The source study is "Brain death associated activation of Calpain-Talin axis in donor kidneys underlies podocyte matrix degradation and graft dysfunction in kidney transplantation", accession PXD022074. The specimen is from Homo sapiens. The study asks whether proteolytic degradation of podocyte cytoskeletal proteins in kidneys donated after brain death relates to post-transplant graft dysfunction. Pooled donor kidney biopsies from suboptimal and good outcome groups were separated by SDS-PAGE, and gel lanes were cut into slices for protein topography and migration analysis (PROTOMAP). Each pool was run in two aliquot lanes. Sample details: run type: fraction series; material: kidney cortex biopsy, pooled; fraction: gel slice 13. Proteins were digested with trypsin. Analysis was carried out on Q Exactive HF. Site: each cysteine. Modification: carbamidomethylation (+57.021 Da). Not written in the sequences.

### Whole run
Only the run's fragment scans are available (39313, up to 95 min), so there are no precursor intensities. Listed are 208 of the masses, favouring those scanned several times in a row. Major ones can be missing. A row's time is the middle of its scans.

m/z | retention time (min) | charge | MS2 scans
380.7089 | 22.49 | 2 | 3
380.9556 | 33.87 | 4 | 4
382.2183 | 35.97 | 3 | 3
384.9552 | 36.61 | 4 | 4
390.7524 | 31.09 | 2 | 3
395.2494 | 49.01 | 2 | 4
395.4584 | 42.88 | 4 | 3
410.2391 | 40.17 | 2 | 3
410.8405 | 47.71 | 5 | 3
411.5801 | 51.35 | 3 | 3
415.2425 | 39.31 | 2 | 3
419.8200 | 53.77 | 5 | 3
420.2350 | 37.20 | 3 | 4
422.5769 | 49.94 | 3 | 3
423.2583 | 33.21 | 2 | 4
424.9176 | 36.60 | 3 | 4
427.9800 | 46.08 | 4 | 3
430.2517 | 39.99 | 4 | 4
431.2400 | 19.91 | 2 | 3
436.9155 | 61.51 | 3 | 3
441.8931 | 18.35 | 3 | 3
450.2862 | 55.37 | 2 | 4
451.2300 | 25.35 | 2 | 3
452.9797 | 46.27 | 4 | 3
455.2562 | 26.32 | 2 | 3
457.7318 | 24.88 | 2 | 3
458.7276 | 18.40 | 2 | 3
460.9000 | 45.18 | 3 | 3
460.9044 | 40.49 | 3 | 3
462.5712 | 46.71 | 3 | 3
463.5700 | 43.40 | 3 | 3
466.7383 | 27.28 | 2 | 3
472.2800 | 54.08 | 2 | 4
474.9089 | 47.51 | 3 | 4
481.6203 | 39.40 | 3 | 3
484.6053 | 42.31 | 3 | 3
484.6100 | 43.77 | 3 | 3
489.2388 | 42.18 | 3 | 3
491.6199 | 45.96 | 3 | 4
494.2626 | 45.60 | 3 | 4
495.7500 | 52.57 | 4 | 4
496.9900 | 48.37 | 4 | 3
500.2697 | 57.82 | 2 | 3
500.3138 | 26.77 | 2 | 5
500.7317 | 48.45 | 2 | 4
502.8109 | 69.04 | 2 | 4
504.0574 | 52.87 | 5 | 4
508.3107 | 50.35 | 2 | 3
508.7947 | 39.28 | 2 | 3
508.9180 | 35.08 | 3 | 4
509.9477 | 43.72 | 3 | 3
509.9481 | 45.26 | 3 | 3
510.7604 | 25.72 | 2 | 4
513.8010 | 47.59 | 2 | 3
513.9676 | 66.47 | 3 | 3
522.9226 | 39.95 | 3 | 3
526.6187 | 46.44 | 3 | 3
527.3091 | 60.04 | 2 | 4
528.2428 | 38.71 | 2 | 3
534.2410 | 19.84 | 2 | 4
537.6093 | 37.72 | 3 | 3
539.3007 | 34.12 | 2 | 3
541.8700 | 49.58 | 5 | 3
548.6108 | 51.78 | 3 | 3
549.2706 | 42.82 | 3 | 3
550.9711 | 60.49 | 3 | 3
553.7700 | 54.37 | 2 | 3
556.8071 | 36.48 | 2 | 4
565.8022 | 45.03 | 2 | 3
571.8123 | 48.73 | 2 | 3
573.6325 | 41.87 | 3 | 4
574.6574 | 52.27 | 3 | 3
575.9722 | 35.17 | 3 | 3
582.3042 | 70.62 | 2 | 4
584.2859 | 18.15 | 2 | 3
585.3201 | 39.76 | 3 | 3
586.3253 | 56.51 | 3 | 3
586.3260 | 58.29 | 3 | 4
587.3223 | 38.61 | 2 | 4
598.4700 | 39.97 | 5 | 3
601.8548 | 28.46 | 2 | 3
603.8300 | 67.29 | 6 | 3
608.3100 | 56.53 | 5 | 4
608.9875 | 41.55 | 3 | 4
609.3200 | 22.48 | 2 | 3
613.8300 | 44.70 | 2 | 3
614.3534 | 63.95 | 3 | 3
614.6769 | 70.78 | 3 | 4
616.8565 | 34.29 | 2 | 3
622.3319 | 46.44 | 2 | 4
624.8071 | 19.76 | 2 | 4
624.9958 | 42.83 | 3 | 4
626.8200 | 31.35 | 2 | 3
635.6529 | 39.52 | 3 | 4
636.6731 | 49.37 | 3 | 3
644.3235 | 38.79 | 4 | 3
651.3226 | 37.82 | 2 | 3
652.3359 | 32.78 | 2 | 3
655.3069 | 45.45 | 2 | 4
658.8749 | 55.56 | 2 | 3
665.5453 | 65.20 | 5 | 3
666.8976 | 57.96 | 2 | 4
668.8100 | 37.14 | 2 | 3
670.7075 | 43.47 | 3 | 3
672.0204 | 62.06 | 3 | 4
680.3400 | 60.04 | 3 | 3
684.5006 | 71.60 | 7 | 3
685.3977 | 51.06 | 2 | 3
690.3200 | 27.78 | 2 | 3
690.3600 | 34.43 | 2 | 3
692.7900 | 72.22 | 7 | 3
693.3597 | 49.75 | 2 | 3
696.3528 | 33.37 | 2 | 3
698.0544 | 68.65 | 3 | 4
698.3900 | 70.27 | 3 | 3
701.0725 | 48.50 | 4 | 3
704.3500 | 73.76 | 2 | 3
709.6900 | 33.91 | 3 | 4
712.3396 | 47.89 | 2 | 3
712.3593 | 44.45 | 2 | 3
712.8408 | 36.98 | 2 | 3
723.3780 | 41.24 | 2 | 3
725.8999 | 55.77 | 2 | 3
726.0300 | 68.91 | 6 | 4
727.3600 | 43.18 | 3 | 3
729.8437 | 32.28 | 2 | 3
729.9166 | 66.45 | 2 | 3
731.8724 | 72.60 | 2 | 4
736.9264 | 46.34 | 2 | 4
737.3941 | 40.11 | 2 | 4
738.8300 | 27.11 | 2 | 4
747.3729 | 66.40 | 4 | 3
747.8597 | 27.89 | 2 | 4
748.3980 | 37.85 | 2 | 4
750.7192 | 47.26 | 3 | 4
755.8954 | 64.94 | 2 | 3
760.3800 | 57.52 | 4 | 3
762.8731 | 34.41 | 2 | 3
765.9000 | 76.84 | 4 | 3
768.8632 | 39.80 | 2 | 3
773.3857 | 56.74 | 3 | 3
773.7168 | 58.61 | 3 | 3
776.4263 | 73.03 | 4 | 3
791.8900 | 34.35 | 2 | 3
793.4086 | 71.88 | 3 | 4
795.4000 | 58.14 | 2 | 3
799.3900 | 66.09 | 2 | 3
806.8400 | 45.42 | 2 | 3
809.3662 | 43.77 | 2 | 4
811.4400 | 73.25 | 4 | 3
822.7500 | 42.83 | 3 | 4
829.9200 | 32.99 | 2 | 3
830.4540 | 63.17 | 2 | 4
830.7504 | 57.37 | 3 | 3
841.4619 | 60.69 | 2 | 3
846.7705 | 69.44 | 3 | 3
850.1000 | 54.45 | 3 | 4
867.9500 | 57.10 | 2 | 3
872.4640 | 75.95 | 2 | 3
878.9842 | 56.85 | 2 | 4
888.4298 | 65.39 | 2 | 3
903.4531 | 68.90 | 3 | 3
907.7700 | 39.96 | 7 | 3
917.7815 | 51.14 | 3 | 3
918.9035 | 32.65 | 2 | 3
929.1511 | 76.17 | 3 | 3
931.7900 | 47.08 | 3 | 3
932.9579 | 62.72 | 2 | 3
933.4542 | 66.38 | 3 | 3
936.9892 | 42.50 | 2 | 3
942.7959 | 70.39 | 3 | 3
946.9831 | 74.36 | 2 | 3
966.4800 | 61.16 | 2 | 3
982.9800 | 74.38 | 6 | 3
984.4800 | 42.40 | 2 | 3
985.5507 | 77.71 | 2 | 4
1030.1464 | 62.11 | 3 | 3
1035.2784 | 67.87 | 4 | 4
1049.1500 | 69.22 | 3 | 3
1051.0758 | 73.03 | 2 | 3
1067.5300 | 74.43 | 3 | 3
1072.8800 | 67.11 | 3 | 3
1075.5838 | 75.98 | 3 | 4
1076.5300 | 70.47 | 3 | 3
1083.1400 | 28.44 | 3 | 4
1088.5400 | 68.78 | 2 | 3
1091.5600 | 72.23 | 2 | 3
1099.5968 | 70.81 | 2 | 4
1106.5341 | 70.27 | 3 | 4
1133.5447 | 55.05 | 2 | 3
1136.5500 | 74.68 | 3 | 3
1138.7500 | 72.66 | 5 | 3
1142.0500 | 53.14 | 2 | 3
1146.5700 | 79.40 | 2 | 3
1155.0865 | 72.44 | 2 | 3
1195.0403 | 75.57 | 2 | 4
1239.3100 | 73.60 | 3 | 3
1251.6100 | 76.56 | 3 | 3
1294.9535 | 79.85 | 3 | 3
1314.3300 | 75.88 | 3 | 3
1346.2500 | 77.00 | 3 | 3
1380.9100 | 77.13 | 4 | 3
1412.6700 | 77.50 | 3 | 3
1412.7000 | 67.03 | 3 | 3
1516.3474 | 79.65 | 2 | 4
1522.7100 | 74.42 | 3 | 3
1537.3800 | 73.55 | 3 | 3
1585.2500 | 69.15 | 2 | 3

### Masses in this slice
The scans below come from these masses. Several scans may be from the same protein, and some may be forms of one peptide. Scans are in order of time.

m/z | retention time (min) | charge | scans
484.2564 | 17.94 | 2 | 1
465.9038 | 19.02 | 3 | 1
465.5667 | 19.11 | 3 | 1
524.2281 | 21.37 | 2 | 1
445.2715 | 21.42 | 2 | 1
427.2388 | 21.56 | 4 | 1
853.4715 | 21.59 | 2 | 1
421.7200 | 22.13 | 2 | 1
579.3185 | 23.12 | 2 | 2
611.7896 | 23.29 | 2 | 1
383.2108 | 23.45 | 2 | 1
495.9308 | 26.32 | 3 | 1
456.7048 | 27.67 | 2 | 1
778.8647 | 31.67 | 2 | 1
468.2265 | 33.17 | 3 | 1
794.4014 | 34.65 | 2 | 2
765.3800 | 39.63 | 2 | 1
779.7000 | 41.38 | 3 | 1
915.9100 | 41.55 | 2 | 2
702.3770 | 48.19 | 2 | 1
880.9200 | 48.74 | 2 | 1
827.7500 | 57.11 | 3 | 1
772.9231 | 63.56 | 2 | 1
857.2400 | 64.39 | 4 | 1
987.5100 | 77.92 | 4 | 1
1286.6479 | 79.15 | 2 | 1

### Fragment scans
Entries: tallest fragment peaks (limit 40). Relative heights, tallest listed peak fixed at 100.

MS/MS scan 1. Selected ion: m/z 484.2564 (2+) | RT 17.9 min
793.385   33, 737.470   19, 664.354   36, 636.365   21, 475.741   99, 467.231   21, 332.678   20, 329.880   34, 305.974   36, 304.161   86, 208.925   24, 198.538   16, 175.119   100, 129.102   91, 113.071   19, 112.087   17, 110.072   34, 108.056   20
Assignments: none
Top candidate: none found

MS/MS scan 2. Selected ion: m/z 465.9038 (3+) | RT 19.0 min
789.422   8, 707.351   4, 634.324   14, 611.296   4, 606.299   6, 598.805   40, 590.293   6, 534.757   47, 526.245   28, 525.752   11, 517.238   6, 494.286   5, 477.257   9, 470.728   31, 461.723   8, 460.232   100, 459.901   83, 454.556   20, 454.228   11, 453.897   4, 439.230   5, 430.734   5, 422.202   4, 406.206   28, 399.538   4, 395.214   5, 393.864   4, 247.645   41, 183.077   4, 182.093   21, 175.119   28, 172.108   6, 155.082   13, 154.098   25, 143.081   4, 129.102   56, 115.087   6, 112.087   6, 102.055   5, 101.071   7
Assignments: 175.119 [y1 +R], 494.286 [y3 +YR], 247.645 [y3++], 406.206 [y6++ +STE], 470.728 [y7++ +E], 534.757 [y8++ +Q], 598.805 [y9++ +K], 399.538 [y9+++], 634.324 [y10++ +A], 611.296 [b10++], 477.257 [y3-NH3], 606.299 [y4-NH3], 707.351 [y5-NH3], 461.723 [y7-H2O++], 525.752 [y8-H2O++], 526.245 [y8-NH3++], 590.293 [y9-NH3++], 182.093 [b2-H2O], 183.077 [b2-NH3], 439.230 [b4-NH3], 101.071 [a1], 172.108 [a2], 459.901 [precursor-H2O+++], 460.232 [precursor-NH3+++], 102.055 [immonium E], 112.087 [immonium R-NH3]
Top candidate: QAKQESTEYRR [99%]
Protein: Vimentin (VIM, P08670)

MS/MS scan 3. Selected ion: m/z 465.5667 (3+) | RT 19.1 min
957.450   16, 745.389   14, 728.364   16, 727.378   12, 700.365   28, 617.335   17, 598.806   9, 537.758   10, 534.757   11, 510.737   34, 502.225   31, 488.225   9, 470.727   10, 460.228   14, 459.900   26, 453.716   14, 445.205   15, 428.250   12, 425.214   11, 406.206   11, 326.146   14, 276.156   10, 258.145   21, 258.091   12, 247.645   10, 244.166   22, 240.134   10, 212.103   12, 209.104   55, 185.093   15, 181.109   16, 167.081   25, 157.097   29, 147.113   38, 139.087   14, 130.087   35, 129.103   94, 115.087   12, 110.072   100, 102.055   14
Assignments: 147.113 [y1 +K], 276.156 [y2 +E], 700.365 [y6], 957.450 [y8 +PC], 209.104 [b2 +HA], 453.716 [b8++], 510.737 [b9++ +N], 129.103 [y1-H2O], 130.087 [y1-NH3], 258.145 [y2-H2O], 534.757 [y9-NH3++], 445.205 [b8-NH3++], 502.225 [b9-NH3++], 181.109 [a2], 212.103 [int. PN], 258.091 [int. PC], 326.146 [int. PNN], 425.214 [int. PNNV], 102.055 [immonium E], 110.072 [immonium H]
Top candidate: HATKPCPNNVEK [99%]
Protein: Tubulointerstitial nephritis antigen (TINAG, Q9UJW2)

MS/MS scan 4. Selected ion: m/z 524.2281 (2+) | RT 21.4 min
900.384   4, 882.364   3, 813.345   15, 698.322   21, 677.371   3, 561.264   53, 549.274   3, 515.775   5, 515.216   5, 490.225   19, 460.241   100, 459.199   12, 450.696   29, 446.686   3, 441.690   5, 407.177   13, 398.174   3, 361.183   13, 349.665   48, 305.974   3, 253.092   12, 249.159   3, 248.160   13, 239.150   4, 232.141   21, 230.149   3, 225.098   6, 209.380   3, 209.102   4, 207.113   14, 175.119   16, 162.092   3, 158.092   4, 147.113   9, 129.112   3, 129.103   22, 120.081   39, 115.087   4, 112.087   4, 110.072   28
Assignments: 175.119 [y1 +R], 232.141 [y2 +G], 361.183 [y3 +E], 490.225 [y4 +E], 561.264 [y5 +A], 698.322 [y6 +H], 349.665 [y6++], 813.345 [y7 +D], 407.177 [y7++], 900.384 [y8 +S], 450.696 [y8++], 158.092 [y1-NH3], 398.174 [y7-H2O++], 882.364 [y8-H2O], 441.690 [y8-H2O++], 207.113 [a2], 209.102 [int. HA], 225.098 [int. DH-CO], 253.092 [int. DH], 110.072 [immonium H], 112.087 [immonium R-NH3], 120.081 [immonium F], 129.112 [immonium R]
Top candidate: FSDHAEEGR [99%]
Protein: Flavin-containing monooxygenase 3 (FMO3, P31513)

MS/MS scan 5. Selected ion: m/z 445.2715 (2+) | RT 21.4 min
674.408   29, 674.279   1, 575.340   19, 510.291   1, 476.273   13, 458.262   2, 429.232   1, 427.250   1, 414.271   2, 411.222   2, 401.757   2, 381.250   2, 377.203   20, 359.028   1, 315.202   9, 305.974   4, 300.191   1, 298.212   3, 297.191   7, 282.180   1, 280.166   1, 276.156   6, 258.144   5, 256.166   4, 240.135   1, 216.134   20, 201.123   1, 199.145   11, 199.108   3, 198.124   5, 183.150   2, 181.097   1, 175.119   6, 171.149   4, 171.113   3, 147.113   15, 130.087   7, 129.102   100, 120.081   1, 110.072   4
Assignments: 147.113 [y1 +K], 276.156 [y2 +E], 377.203 [y3 +T], 476.273 [y4 +V], 575.340 [y5 +V], 674.408 [y6 +V], 401.757 [y7++ +K], 216.134 [b2 +SK], 315.202 [b3 +V], 414.271 [b4 +V], 129.102 [y1-H2O], 130.087 [y1-NH3], 258.144 [y2-H2O], 458.262 [y4-H2O], 198.124 [b2-H2O], 199.108 [b2-NH3], 297.191 [b3-H2O], 171.149 [int. VV-CO], 199.145 [int. VV], 201.123 [int. VT], 282.180 [int. VVT-H2O], 298.212 [int. VVV], 300.191 [int. VVT], 429.232 [int. VVTE]
Top candidate: SKVVVTEK [99%]
Protein: Nucleosome assembly protein 1-like 4 (NAP1L4, Q99733)

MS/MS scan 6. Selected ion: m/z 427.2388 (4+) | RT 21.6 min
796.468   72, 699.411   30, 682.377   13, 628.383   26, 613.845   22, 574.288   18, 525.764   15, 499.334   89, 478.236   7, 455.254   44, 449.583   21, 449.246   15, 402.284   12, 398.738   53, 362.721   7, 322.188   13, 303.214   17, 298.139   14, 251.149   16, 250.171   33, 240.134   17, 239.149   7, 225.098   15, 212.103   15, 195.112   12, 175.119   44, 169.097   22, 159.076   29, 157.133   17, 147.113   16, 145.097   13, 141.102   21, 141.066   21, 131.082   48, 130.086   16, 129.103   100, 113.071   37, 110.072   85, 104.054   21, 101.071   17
Assignments: 175.119 [y1 +R], 303.214 [y2 +K], 402.284 [y3 +V], 499.334 [y4 +P], 250.171 [y4++], 628.383 [y5 +E], 699.411 [y6 +A], 796.468 [y7 +P], 398.738 [y7++], 613.845 [y11++], 682.377 [y12++ +H], 455.254 [y12+++], 159.076 [b2 +GT], 141.066 [b2-H2O], 212.103 [b3-H2O], 131.082 [a2], 141.102 [int. PA-CO], 169.097 [int. PA], 225.098 [int. HS], 251.149 [int. LH], 298.139 [int. PAE], 322.188 [int. ALH], 101.071 [immonium Q], 110.072 [immonium H]
Top candidate: GTALHSSQKPAEPVKR [99%]
Protein: Serine/threonine-protein kinase 25 (STK25, O00506)

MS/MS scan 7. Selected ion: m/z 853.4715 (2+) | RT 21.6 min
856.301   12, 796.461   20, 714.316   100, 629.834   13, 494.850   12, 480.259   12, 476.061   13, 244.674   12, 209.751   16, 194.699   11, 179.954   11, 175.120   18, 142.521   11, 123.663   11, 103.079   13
Assignments: 175.120 [y1 +R], 796.461 [y7], 480.259 [b5]
Top candidate: GTALHSSQKPAEPVKR [60%]
Protein: Serine/threonine-protein kinase 25 (STK25, O00506), if the peptide is right

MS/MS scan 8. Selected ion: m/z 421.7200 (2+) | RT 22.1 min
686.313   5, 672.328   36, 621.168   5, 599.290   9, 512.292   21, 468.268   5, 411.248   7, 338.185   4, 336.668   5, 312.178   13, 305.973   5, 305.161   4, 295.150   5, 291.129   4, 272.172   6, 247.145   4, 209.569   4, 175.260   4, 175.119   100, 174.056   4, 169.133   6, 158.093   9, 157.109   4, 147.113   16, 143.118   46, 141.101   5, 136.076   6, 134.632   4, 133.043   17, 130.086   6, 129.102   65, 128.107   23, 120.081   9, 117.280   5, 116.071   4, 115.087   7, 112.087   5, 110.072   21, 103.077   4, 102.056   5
Assignments: 175.119 [y1 +R], 312.178 [y2 +H], 411.248 [y3 +V], 512.292 [y4 +T], 672.328 [y5 +C], 336.668 [y5++], 157.109 [y1-H2O], 158.093 [y1-NH3], 295.150 [y2-NH3], 143.118 [a2], 338.185 [int. TVH], 110.072 [immonium H], 112.087 [immonium R-NH3], 133.043 [immonium C(cam)]
Top candidate: GLCTVHR [90%]
Protein: CASP8 and FADD-like apoptosis regulator (CFLAR, O15519)

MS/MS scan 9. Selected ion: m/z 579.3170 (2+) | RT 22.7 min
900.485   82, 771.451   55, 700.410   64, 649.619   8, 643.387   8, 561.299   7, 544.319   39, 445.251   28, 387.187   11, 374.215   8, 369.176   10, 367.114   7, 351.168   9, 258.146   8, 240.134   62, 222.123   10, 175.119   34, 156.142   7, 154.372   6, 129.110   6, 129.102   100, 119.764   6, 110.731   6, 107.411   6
Assignments: 175.119 [y1 +R], 374.215 [y3 +QA], 445.251 [y4 +A], 544.319 [y5 +V], 643.387 [y6 +V], 700.410 [y7 +G], 771.451 [y8 +A], 900.485 [y9 +E], 258.146 [b2 +EK], 387.187 [b3 +E], 240.134 [b2-H2O], 369.176 [b3-H2O]
Top candidate: EKEAGVVAQAR [99%]
Protein: NAD-capped RNA hydrolase NUDT12 (NUDT12, Q9BQG2)

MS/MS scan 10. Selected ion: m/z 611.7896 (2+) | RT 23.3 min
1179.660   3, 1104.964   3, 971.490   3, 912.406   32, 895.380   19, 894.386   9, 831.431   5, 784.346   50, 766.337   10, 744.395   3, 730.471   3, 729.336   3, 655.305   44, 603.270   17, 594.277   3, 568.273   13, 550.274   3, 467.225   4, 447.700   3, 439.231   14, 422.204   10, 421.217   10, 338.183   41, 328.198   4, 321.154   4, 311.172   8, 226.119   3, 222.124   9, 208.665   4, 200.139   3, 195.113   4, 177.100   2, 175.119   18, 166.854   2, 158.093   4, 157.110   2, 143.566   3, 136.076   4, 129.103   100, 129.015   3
Assignments: 175.119 [y1 +R], 338.183 [y2 +Y], 467.225 [y3 +E], 784.346 [y6 +EST], 912.406 [y7 +Q], 311.172 [b3 +[-17.0265]-QAK], 439.231 [b4 +Q], 568.273 [b5 +E], 655.305 [b6 +S], 157.110 [y1-H2O], 158.093 [y1-NH3], 321.154 [y2-NH3], 766.337 [y6-H2O], 895.380 [y7-NH3], 447.700 [y7-H2O++], 421.217 [b4-H2O], 422.204 [b4-NH3], 603.270 [precursor-NH3++], 200.139 [int. AK], 328.198 [int. AKQ], 136.076 [immonium Y]
Top candidate: [-17.0265]-QAKQESTEYR [99%]
Protein: Vimentin (VIM, P08670)

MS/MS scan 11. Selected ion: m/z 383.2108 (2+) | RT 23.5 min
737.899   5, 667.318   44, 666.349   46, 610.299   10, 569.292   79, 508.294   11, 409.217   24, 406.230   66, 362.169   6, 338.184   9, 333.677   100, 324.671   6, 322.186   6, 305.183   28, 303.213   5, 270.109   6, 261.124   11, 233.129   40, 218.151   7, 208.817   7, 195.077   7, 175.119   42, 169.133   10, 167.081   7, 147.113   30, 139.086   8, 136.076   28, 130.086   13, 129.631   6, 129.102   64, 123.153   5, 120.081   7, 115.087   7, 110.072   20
Assignments: 147.113 [y1 +K], 218.151 [y2 +A], 305.183 [y3 +S], 406.230 [y4 +T], 569.292 [y5 +Y], 666.349 [y6 +P], 333.677 [y6++], 129.102 [y1-H2O], 130.086 [y1-NH3], 324.671 [y6-H2O++], 169.133 [a2], 233.129 [int. PY-CO], 261.124 [int. PY], 362.169 [int. PYT], 136.076 [immonium Y]
Top candidate: VPYTSAK [99%]
Protein: Cytosolic beta-glucosidase (GBA3, Q9H227)

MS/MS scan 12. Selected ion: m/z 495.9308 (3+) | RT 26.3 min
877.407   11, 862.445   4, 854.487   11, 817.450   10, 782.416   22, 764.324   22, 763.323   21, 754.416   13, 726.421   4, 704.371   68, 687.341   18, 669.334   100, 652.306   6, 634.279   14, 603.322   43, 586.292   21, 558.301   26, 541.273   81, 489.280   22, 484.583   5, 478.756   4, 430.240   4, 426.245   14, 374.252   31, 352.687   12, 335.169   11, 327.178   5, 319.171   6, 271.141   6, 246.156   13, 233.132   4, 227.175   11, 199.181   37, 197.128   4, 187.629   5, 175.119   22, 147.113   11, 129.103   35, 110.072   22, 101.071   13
Assignments: 175.119 [y1 +R], 246.156 [y2 +A], 374.252 [y3 +K], 187.629 [y3++], 489.280 [y4 +D], 603.322 [y5 +N], 704.371 [y6 +T], 352.687 [y6++], 817.450 [y7 +L], 327.178 [b2 +[+42.0106]-RQ], 426.245 [b3 +V], 541.273 [b4 +D], 271.141 [b4++], 669.334 [b5 +Q], 335.169 [b5++], 782.416 [b6 +L], 586.292 [y5-NH3], 687.341 [y6-NH3], 652.306 [b5-NH3], 101.071 [immonium Q]
Top candidate: [+42.0106]-RQVDQLTNDKAR [85%]
Protein: Vimentin (VIM, P08670)

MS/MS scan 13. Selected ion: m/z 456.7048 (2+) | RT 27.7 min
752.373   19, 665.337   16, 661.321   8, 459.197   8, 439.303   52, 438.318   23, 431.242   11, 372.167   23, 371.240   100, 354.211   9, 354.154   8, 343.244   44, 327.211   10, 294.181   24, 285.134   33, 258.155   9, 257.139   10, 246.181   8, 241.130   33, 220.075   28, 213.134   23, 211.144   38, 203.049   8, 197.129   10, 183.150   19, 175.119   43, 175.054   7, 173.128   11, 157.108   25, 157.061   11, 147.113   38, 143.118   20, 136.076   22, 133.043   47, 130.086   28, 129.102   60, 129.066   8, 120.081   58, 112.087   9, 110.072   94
Assignments: 147.113 [y1 +K], 294.181 [y2 +F], 431.242 [y3 +H], 665.337 [y5 +SF], 752.373 [y6 +S], 129.102 [y1-H2O], 130.086 [y1-NH3], 133.043 [a1], 220.075 [a2], 354.154 [int. SFH-H2O], 372.167 [int. SFH], 459.197 [int. SSFH], 110.072 [immonium H], 120.081 [immonium F]
Top candidate: CSSFHFK [99%]
Protein: Kynurenine 3-monooxygenase (KMO, O15229)

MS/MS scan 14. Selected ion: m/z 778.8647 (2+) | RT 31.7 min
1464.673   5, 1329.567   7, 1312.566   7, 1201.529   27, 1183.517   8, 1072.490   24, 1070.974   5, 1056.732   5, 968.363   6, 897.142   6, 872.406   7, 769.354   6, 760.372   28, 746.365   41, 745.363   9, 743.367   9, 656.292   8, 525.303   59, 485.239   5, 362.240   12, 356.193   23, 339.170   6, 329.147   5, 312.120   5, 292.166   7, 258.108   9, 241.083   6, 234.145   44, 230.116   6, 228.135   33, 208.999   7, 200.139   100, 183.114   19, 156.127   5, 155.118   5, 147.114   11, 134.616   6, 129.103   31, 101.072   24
Assignments: 147.114 [y1 +K], 234.145 [y2 +S], 362.240 [y3 +K], 525.303 [y4 +Y], 743.367 [y5 +W[+31.9898]], 872.406 [y6 +E], 1072.490 [y8 +AE], 1201.529 [y9 +E], 228.135 [b2 +NL], 356.193 [b3 +Q], 485.239 [b4 +E], 129.103 [y1-H2O], 1183.517 [y9-H2O], 1312.566 [y10-NH3], 656.292 [y10-H2O++], 339.170 [b3-NH3], 200.139 [a2], 230.116 [int. QE-CO], 258.108 [int. QE], 292.166 [int. YK], 329.147 [int. QEA], 101.072 [immonium Q]
Top candidate: NLQEAEEW[+31.9898]YKSK [90%]
Protein: Vimentin (VIM, P08670) (or a close relative)

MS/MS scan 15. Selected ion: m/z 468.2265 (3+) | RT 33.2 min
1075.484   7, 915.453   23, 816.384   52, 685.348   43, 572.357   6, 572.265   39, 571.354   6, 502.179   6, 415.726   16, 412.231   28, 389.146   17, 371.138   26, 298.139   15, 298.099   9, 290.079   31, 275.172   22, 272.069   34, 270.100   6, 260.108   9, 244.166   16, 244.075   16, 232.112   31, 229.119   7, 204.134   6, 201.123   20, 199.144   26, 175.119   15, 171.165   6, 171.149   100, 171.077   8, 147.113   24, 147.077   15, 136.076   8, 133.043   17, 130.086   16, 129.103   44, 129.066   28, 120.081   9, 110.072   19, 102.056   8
Assignments: 147.113 [y1 +K], 275.172 [y3 +GA], 412.231 [y4 +H], 572.265 [y5 +C], 685.348 [y6 +L], 816.384 [y7 +M], 915.453 [y8 +V], 1075.484 [y9 +C], 199.144 [b2 +VV], 129.103 [y1-H2O], 130.086 [y1-NH3], 201.123 [y2-NH3], 171.149 [a2], 129.066 [int. GA], 229.119 [int. VE], 232.112 [int. CV-CO], 260.108 [int. CV], 270.100 [int. CH-CO], 272.069 [int. EC-H2O], 290.079 [int. EC], 298.099 [int. CH], 371.138 [int. VEC-H2O], 389.146 [int. VEC], 102.056 [immonium E], 110.072 [immonium H], 133.043 [immonium C(cam)]
Top candidate: VVECVMLCHGAK [99%]
Protein: Long-chain-fatty-acid--CoA ligase 1 (ACSL1, P33121)

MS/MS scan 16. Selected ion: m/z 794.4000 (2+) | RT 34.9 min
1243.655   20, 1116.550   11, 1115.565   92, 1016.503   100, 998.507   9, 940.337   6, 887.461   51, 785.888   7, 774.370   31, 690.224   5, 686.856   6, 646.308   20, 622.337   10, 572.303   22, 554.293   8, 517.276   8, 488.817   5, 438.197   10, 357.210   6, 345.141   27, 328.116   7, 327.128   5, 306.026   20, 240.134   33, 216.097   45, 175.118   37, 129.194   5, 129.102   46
Assignments: 175.118 [y1 +R], 517.276 [y4 +LND], 646.308 [y5 +E], 774.370 [y6 +Q], 887.461 [y7 +L], 1016.503 [y8 +E], 1115.565 [y9 +V], 1243.655 [y10 +K], 622.337 [y10++], 686.856 [y11++ +E], 216.097 [b2 +TN], 345.141 [b3 +E], 572.303 [b5 +KV], 998.507 [y8-H2O], 327.128 [b3-H2O], 328.116 [b3-NH3], 554.293 [b5-H2O], 785.888 [precursor-NH3++], 357.210 [int. EKV]
Top candidate: TNEKVELQELNDR [99%]
Protein: Vimentin (VIM, P08670) (or a close relative)

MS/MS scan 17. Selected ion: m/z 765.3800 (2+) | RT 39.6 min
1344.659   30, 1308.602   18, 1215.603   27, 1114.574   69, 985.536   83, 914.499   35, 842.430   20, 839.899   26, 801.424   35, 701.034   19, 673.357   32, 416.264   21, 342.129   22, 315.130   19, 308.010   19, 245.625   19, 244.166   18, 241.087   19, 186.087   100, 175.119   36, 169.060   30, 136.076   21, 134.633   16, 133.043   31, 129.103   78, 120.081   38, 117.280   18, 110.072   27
Assignments: 175.119 [y1 +R], 416.264 [y3 +LQ], 673.357 [y5 +EQ], 801.424 [y6 +Q], 914.499 [y7 +L], 985.536 [y8 +A], 1114.574 [y9 +E], 1344.659 [y11 +ET], 186.087 [b2 +GQ], 315.130 [b3 +E], 169.060 [b2-NH3]
Top candidate: GQETEALQEQLQR [99%]
Protein: Rab-interacting lysosomal protein (RILP, Q96NA2)

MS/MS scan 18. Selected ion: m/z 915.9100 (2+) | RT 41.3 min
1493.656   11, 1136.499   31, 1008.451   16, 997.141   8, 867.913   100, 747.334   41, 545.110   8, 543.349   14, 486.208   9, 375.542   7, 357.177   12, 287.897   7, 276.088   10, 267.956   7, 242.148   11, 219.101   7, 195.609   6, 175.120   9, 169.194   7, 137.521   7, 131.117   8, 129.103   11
Assignments: none
Top candidate: no reliable match

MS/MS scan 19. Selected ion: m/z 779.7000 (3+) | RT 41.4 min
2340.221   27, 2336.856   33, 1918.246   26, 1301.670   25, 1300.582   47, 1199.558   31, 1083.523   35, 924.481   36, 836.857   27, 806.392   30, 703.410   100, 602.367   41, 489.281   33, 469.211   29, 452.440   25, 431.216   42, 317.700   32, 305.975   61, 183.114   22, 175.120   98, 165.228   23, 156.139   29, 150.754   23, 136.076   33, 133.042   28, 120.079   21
Assignments: 175.120 [y1 +R], 489.281 [y4 +SQV], 602.367 [y5 +I], 703.410 [y6 +T], 1083.523 [y9 +CGY], 806.392 [b6], 469.211 [b7++ +M], 133.042 [immonium C(cam)], 136.076 [immonium Y]
Top candidate: RNEKYDMVTDCGYTISQVR selected as M+2 [90%]
Protein: Olfactomedin-like protein 3 (OLFML3, Q9NRN5)

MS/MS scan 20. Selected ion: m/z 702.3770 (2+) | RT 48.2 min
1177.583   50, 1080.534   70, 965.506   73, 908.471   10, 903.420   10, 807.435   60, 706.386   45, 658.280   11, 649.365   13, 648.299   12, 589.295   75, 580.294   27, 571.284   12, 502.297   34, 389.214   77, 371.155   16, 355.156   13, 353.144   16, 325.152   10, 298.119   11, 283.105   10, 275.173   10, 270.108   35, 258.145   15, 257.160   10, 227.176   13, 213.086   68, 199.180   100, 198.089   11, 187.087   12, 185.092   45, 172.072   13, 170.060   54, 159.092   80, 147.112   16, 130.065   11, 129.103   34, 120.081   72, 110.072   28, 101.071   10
Assignments: 147.112 [y1 +K], 275.173 [y2 +Q], 389.214 [y3 +N], 502.297 [y4 +I], 649.365 [y5 +F], 706.386 [y6 +G], 807.435 [y7 +T], 965.506 [y9 +GT], 1080.534 [y10 +D], 1177.583 [y11 +P], 589.295 [y11++], 227.176 [b2 +LL], 129.103 [y1-H2O], 257.160 [y2-H2O], 258.145 [y2-NH3], 580.294 [y11-H2O++], 199.180 [a2], 185.092 [int. PD-CO], 213.086 [int. PD], 270.108 [int. PDG], 371.155 [int. PDGT], 101.071 [immonium Q], 120.081 [immonium F]
Top candidate: LLPDGTTGFINQK [99%]
Protein: Cytosolic beta-glucosidase (GBA3, Q9H227)

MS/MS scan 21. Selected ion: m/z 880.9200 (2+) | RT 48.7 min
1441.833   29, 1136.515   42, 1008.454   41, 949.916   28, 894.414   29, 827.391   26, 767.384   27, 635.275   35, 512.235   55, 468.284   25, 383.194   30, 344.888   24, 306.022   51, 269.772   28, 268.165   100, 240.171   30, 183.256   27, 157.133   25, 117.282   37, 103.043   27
Assignments: 635.275 [y5], 894.414 [y7 +MK], 1008.454 [y8 +N], 1136.515 [y9 +Q], 268.165 [b2 +[+26.0157]-LQ], 383.194 [b3 +D], 512.235 [b4 +E], 240.171 [a2]
Top candidate: [+26.0157]-LQDEIQNMKEEMAR [85%]
Protein: Vimentin (VIM, P08670)

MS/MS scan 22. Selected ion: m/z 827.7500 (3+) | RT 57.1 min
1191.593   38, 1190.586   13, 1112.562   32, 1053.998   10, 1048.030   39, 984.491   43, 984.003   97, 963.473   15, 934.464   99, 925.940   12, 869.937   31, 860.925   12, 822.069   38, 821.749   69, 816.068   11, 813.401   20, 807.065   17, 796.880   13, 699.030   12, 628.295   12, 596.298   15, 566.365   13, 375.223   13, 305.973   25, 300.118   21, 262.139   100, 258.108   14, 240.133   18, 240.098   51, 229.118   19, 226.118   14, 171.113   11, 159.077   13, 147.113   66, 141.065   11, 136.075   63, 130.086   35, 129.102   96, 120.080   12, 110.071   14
Assignments: 147.113 [y1 +K], 262.139 [y2 +D], 375.223 [y3 +I], 628.295 [y10++], 813.401 [y13++ +QEL], 869.937 [y14++ +L], 934.464 [y15++ +E], 984.003 [y16++ +V], 1048.030 [y17++ +K], 699.030 [y17+++], 1112.562 [y18++ +E], 258.108 [b2 +[+42.0106]-TN], 984.491 [b8], 1053.998 [b17++], 129.102 [y1-H2O], 130.086 [y1-NH3], 860.925 [y14-H2O++], 925.940 [y15-NH3++], 240.098 [b2-H2O], 596.298 [b5-H2O], 963.473 [b16-H2O++], 821.749 [precursor-H2O+++], 822.069 [precursor-NH3+++], 229.118 [int. VE], 120.080 [immonium F], 136.075 [immonium Y]
Top candidate: [+42.0106]-TNEKVELQELNDRFANYIDK [85%]
Protein: Vimentin (VIM, P08670)

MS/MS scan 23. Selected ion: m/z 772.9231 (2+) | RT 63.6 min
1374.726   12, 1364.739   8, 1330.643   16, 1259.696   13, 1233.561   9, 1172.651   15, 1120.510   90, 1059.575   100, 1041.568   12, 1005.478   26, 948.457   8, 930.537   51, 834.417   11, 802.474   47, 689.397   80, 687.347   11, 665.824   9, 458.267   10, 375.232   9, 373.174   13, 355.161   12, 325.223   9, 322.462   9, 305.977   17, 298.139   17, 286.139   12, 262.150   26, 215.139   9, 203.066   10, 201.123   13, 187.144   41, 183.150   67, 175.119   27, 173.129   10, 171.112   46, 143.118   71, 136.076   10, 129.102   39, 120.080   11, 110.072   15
Assignments: 175.119 [y1 +R], 262.150 [y2 +S], 375.232 [y3 +I], 689.397 [y6 +SNL], 802.474 [y7 +I], 930.537 [y8 +Q], 1059.575 [y9 +E], 1172.651 [y10 +L], 1259.696 [y11 +S], 1374.726 [y12 +D], 171.112 [b2 +AV], 286.139 [b3 +D], 373.174 [b4 +S], 1041.568 [y9-H2O], 355.161 [b4-H2O], 143.118 [a2], 173.129 [int. SL-CO], 201.123 [int. SL], 203.066 [int. DS]
Top candidate: AVDSLEQISNLISR [90%]
Protein: Kynurenine 3-monooxygenase (KMO, O15229)

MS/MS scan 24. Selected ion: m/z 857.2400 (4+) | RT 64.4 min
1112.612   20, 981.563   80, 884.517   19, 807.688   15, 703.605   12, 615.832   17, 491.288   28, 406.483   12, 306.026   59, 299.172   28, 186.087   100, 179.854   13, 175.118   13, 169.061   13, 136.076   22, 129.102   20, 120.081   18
Assignments: 175.118 [y1 +R], 884.517 [y8], 981.563 [y9 +P], 491.288 [y9++], 1112.612 [y10 +M], 186.087 [b2 +GQ], 299.172 [b3 +I], 169.061 [b2-NH3]
Top candidate: GQILNLTQALKDNKSPLHLVQMPPVIVETAR selected as M+2 [50%]
Protein: Phosphatidylinositol 4-kinase type 2-alpha (PI4K2A, Q9BTU6), if the peptide is right

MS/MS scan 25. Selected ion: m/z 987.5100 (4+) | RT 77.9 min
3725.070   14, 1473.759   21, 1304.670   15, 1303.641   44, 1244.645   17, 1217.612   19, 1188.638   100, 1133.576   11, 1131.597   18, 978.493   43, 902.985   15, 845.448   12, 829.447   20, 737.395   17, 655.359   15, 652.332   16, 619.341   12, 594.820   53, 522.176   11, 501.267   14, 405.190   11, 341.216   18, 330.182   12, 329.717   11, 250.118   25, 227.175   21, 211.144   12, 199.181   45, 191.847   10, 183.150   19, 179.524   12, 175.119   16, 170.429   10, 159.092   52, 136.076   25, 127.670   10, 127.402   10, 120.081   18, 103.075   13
Assignments: 175.119 [y1 +R], 978.493 [y8], 1188.638 [y10 +PI], 594.820 [y10++], 1303.641 [y11 +D], 652.332 [y11++], 1473.759 [y13 +GI], 737.395 [y13++], 829.447 [y15++ +AL], 902.985 [y16++ +F], 227.175 [b2 +LL], 341.216 [b3 +N], 199.181 [a2], 183.150 [int. PI-CO], 211.144 [int. PI], 405.190 [int. AWF], 120.081 [immonium F], 136.076 [immonium Y], 159.092 [immonium W]
Top candidate: LLNYAGEVPREEEDGLVAWFALGIDPIAAEEFKQR selected as M+1 [90%]
Protein: NAD-capped RNA hydrolase NUDT12 (NUDT12, Q9BQG2)

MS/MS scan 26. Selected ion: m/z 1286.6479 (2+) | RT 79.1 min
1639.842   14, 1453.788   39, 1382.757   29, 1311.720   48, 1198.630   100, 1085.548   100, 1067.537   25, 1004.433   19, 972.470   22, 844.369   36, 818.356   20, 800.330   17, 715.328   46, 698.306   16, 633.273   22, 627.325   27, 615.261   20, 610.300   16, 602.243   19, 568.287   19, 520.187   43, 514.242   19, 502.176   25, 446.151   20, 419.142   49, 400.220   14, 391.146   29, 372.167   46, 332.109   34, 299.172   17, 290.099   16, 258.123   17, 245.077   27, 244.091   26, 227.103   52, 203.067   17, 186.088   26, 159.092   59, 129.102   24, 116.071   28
Assignments: 116.071 [y1 +P], 602.243 [b6], 715.328 [b7 +I], 844.369 [b8 +E], 972.470 [b9 +K], 1085.548 [b10 +L], 1198.630 [b11 +I], 1311.720 [b12 +I], 1382.757 [b13 +A], 1453.788 [b14 +A], 227.103 [y2-H2O], 698.306 [b7-NH3], 1067.537 [b10-H2O], 129.102 [a2], 186.088 [int. GQ], 203.067 [int. SD], 244.091 [int. NE], 245.077 [int. DE], 258.123 [int. AW], 290.099 [int. SSD], 299.172 [int. GQL], 332.109 [int. ESD], 372.167 [int. WGQ], 391.146 [int. TSSD], 400.220 [int. GQLT], 419.142 [int. SSDE], 446.151 [int. NESD], 159.092 [immonium W]
Top candidate: GVNESDIEKLIIAAWGQLTSSDEP [90%]
Protein: Tubulointerstitial nephritis antigen (TINAG, Q9UJW2)

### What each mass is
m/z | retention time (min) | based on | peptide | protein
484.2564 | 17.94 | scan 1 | not assigned | -
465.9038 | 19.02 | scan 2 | QAKQESTEYRR | VIM
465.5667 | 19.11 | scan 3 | HATKPCPNNVEK | TINAG
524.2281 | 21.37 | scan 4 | FSDHAEEGR | FMO3
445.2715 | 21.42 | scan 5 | SKVVVTEK | NAP1L4
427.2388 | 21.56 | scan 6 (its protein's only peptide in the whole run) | GTALHSSQKPAEPVKR | STK25 (rests on one peptide)
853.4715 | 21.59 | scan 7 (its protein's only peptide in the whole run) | GTALHSSQKPAEPVKR (uncertain) | STK25, if the peptide is right (rests on one peptide)
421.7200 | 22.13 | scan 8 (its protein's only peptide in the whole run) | GLCTVHR | CFLAR (rests on one peptide)
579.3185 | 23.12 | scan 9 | EKEAGVVAQAR | NUDT12
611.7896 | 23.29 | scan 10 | [-17.0265]-QAKQESTEYR | VIM
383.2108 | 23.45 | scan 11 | VPYTSAK | GBA3
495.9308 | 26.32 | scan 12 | [+42.0106]-RQVDQLTNDKAR | VIM
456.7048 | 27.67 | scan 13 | CSSFHFK | KMO
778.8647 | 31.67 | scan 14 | NLQEAEEW[+31.9898]YKSK | VIM (or a close relative)
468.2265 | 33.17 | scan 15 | VVECVMLCHGAK | ACSL1
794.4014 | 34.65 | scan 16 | TNEKVELQELNDR | VIM (or a close relative)
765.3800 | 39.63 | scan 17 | GQETEALQEQLQR | RILP
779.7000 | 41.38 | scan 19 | RNEKYDMVTDCGYTISQVR selected as M+2 | OLFML3
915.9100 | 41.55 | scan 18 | not assigned | -
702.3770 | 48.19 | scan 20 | LLPDGTTGFINQK | GBA3
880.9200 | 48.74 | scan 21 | [+26.0157]-LQDEIQNMKEEMAR | VIM
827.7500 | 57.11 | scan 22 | [+42.0106]-TNEKVELQELNDRFANYIDK | VIM
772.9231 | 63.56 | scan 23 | AVDSLEQISNLISR | KMO
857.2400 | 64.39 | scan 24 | GQILNLTQALKDNKSPLHLVQMPPVIVETAR selected as M+2 (uncertain) | PI4K2A, if the peptide is right
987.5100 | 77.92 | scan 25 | LLNYAGEVPREEEDGLVAWFALGIDPIAAEEFKQR selected as M+1 | NUDT12
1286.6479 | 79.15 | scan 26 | GVNESDIEKLIIAAWGQLTSSDEP | TINAG

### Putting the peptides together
- Scans 2, 10, 12, 14, 16, 21 and 22: 7 peptides of Vimentin (VIM, P08670). These scans cover residues 101-120, 159-170, 283-294, 311-321 and 365-378 of its 466 residues. 2 of the peptides could also come from a close relative.
- Scans 3 and 26: 2 peptides of Tubulointerstitial nephritis antigen (TINAG, Q9UJW2). These scans cover residues 333-344 and 453-476 of its 476 residues.
- Scans 9 and 25: 2 peptides of NAD-capped RNA hydrolase NUDT12 (NUDT12, Q9BQG2). These scans cover residues 209-243 and 262-272 of its 462 residues.
- Scans 11 and 20: 2 peptides of Cytosolic beta-glucosidase (GBA3, Q9H227). These scans cover residues 83-95 and 448-454 of its 469 residues.
- Scans 13 and 23: 2 peptides of Kynurenine 3-monooxygenase (KMO, O15229). These scans cover residues 290-296 and 473-486 of its 486 residues.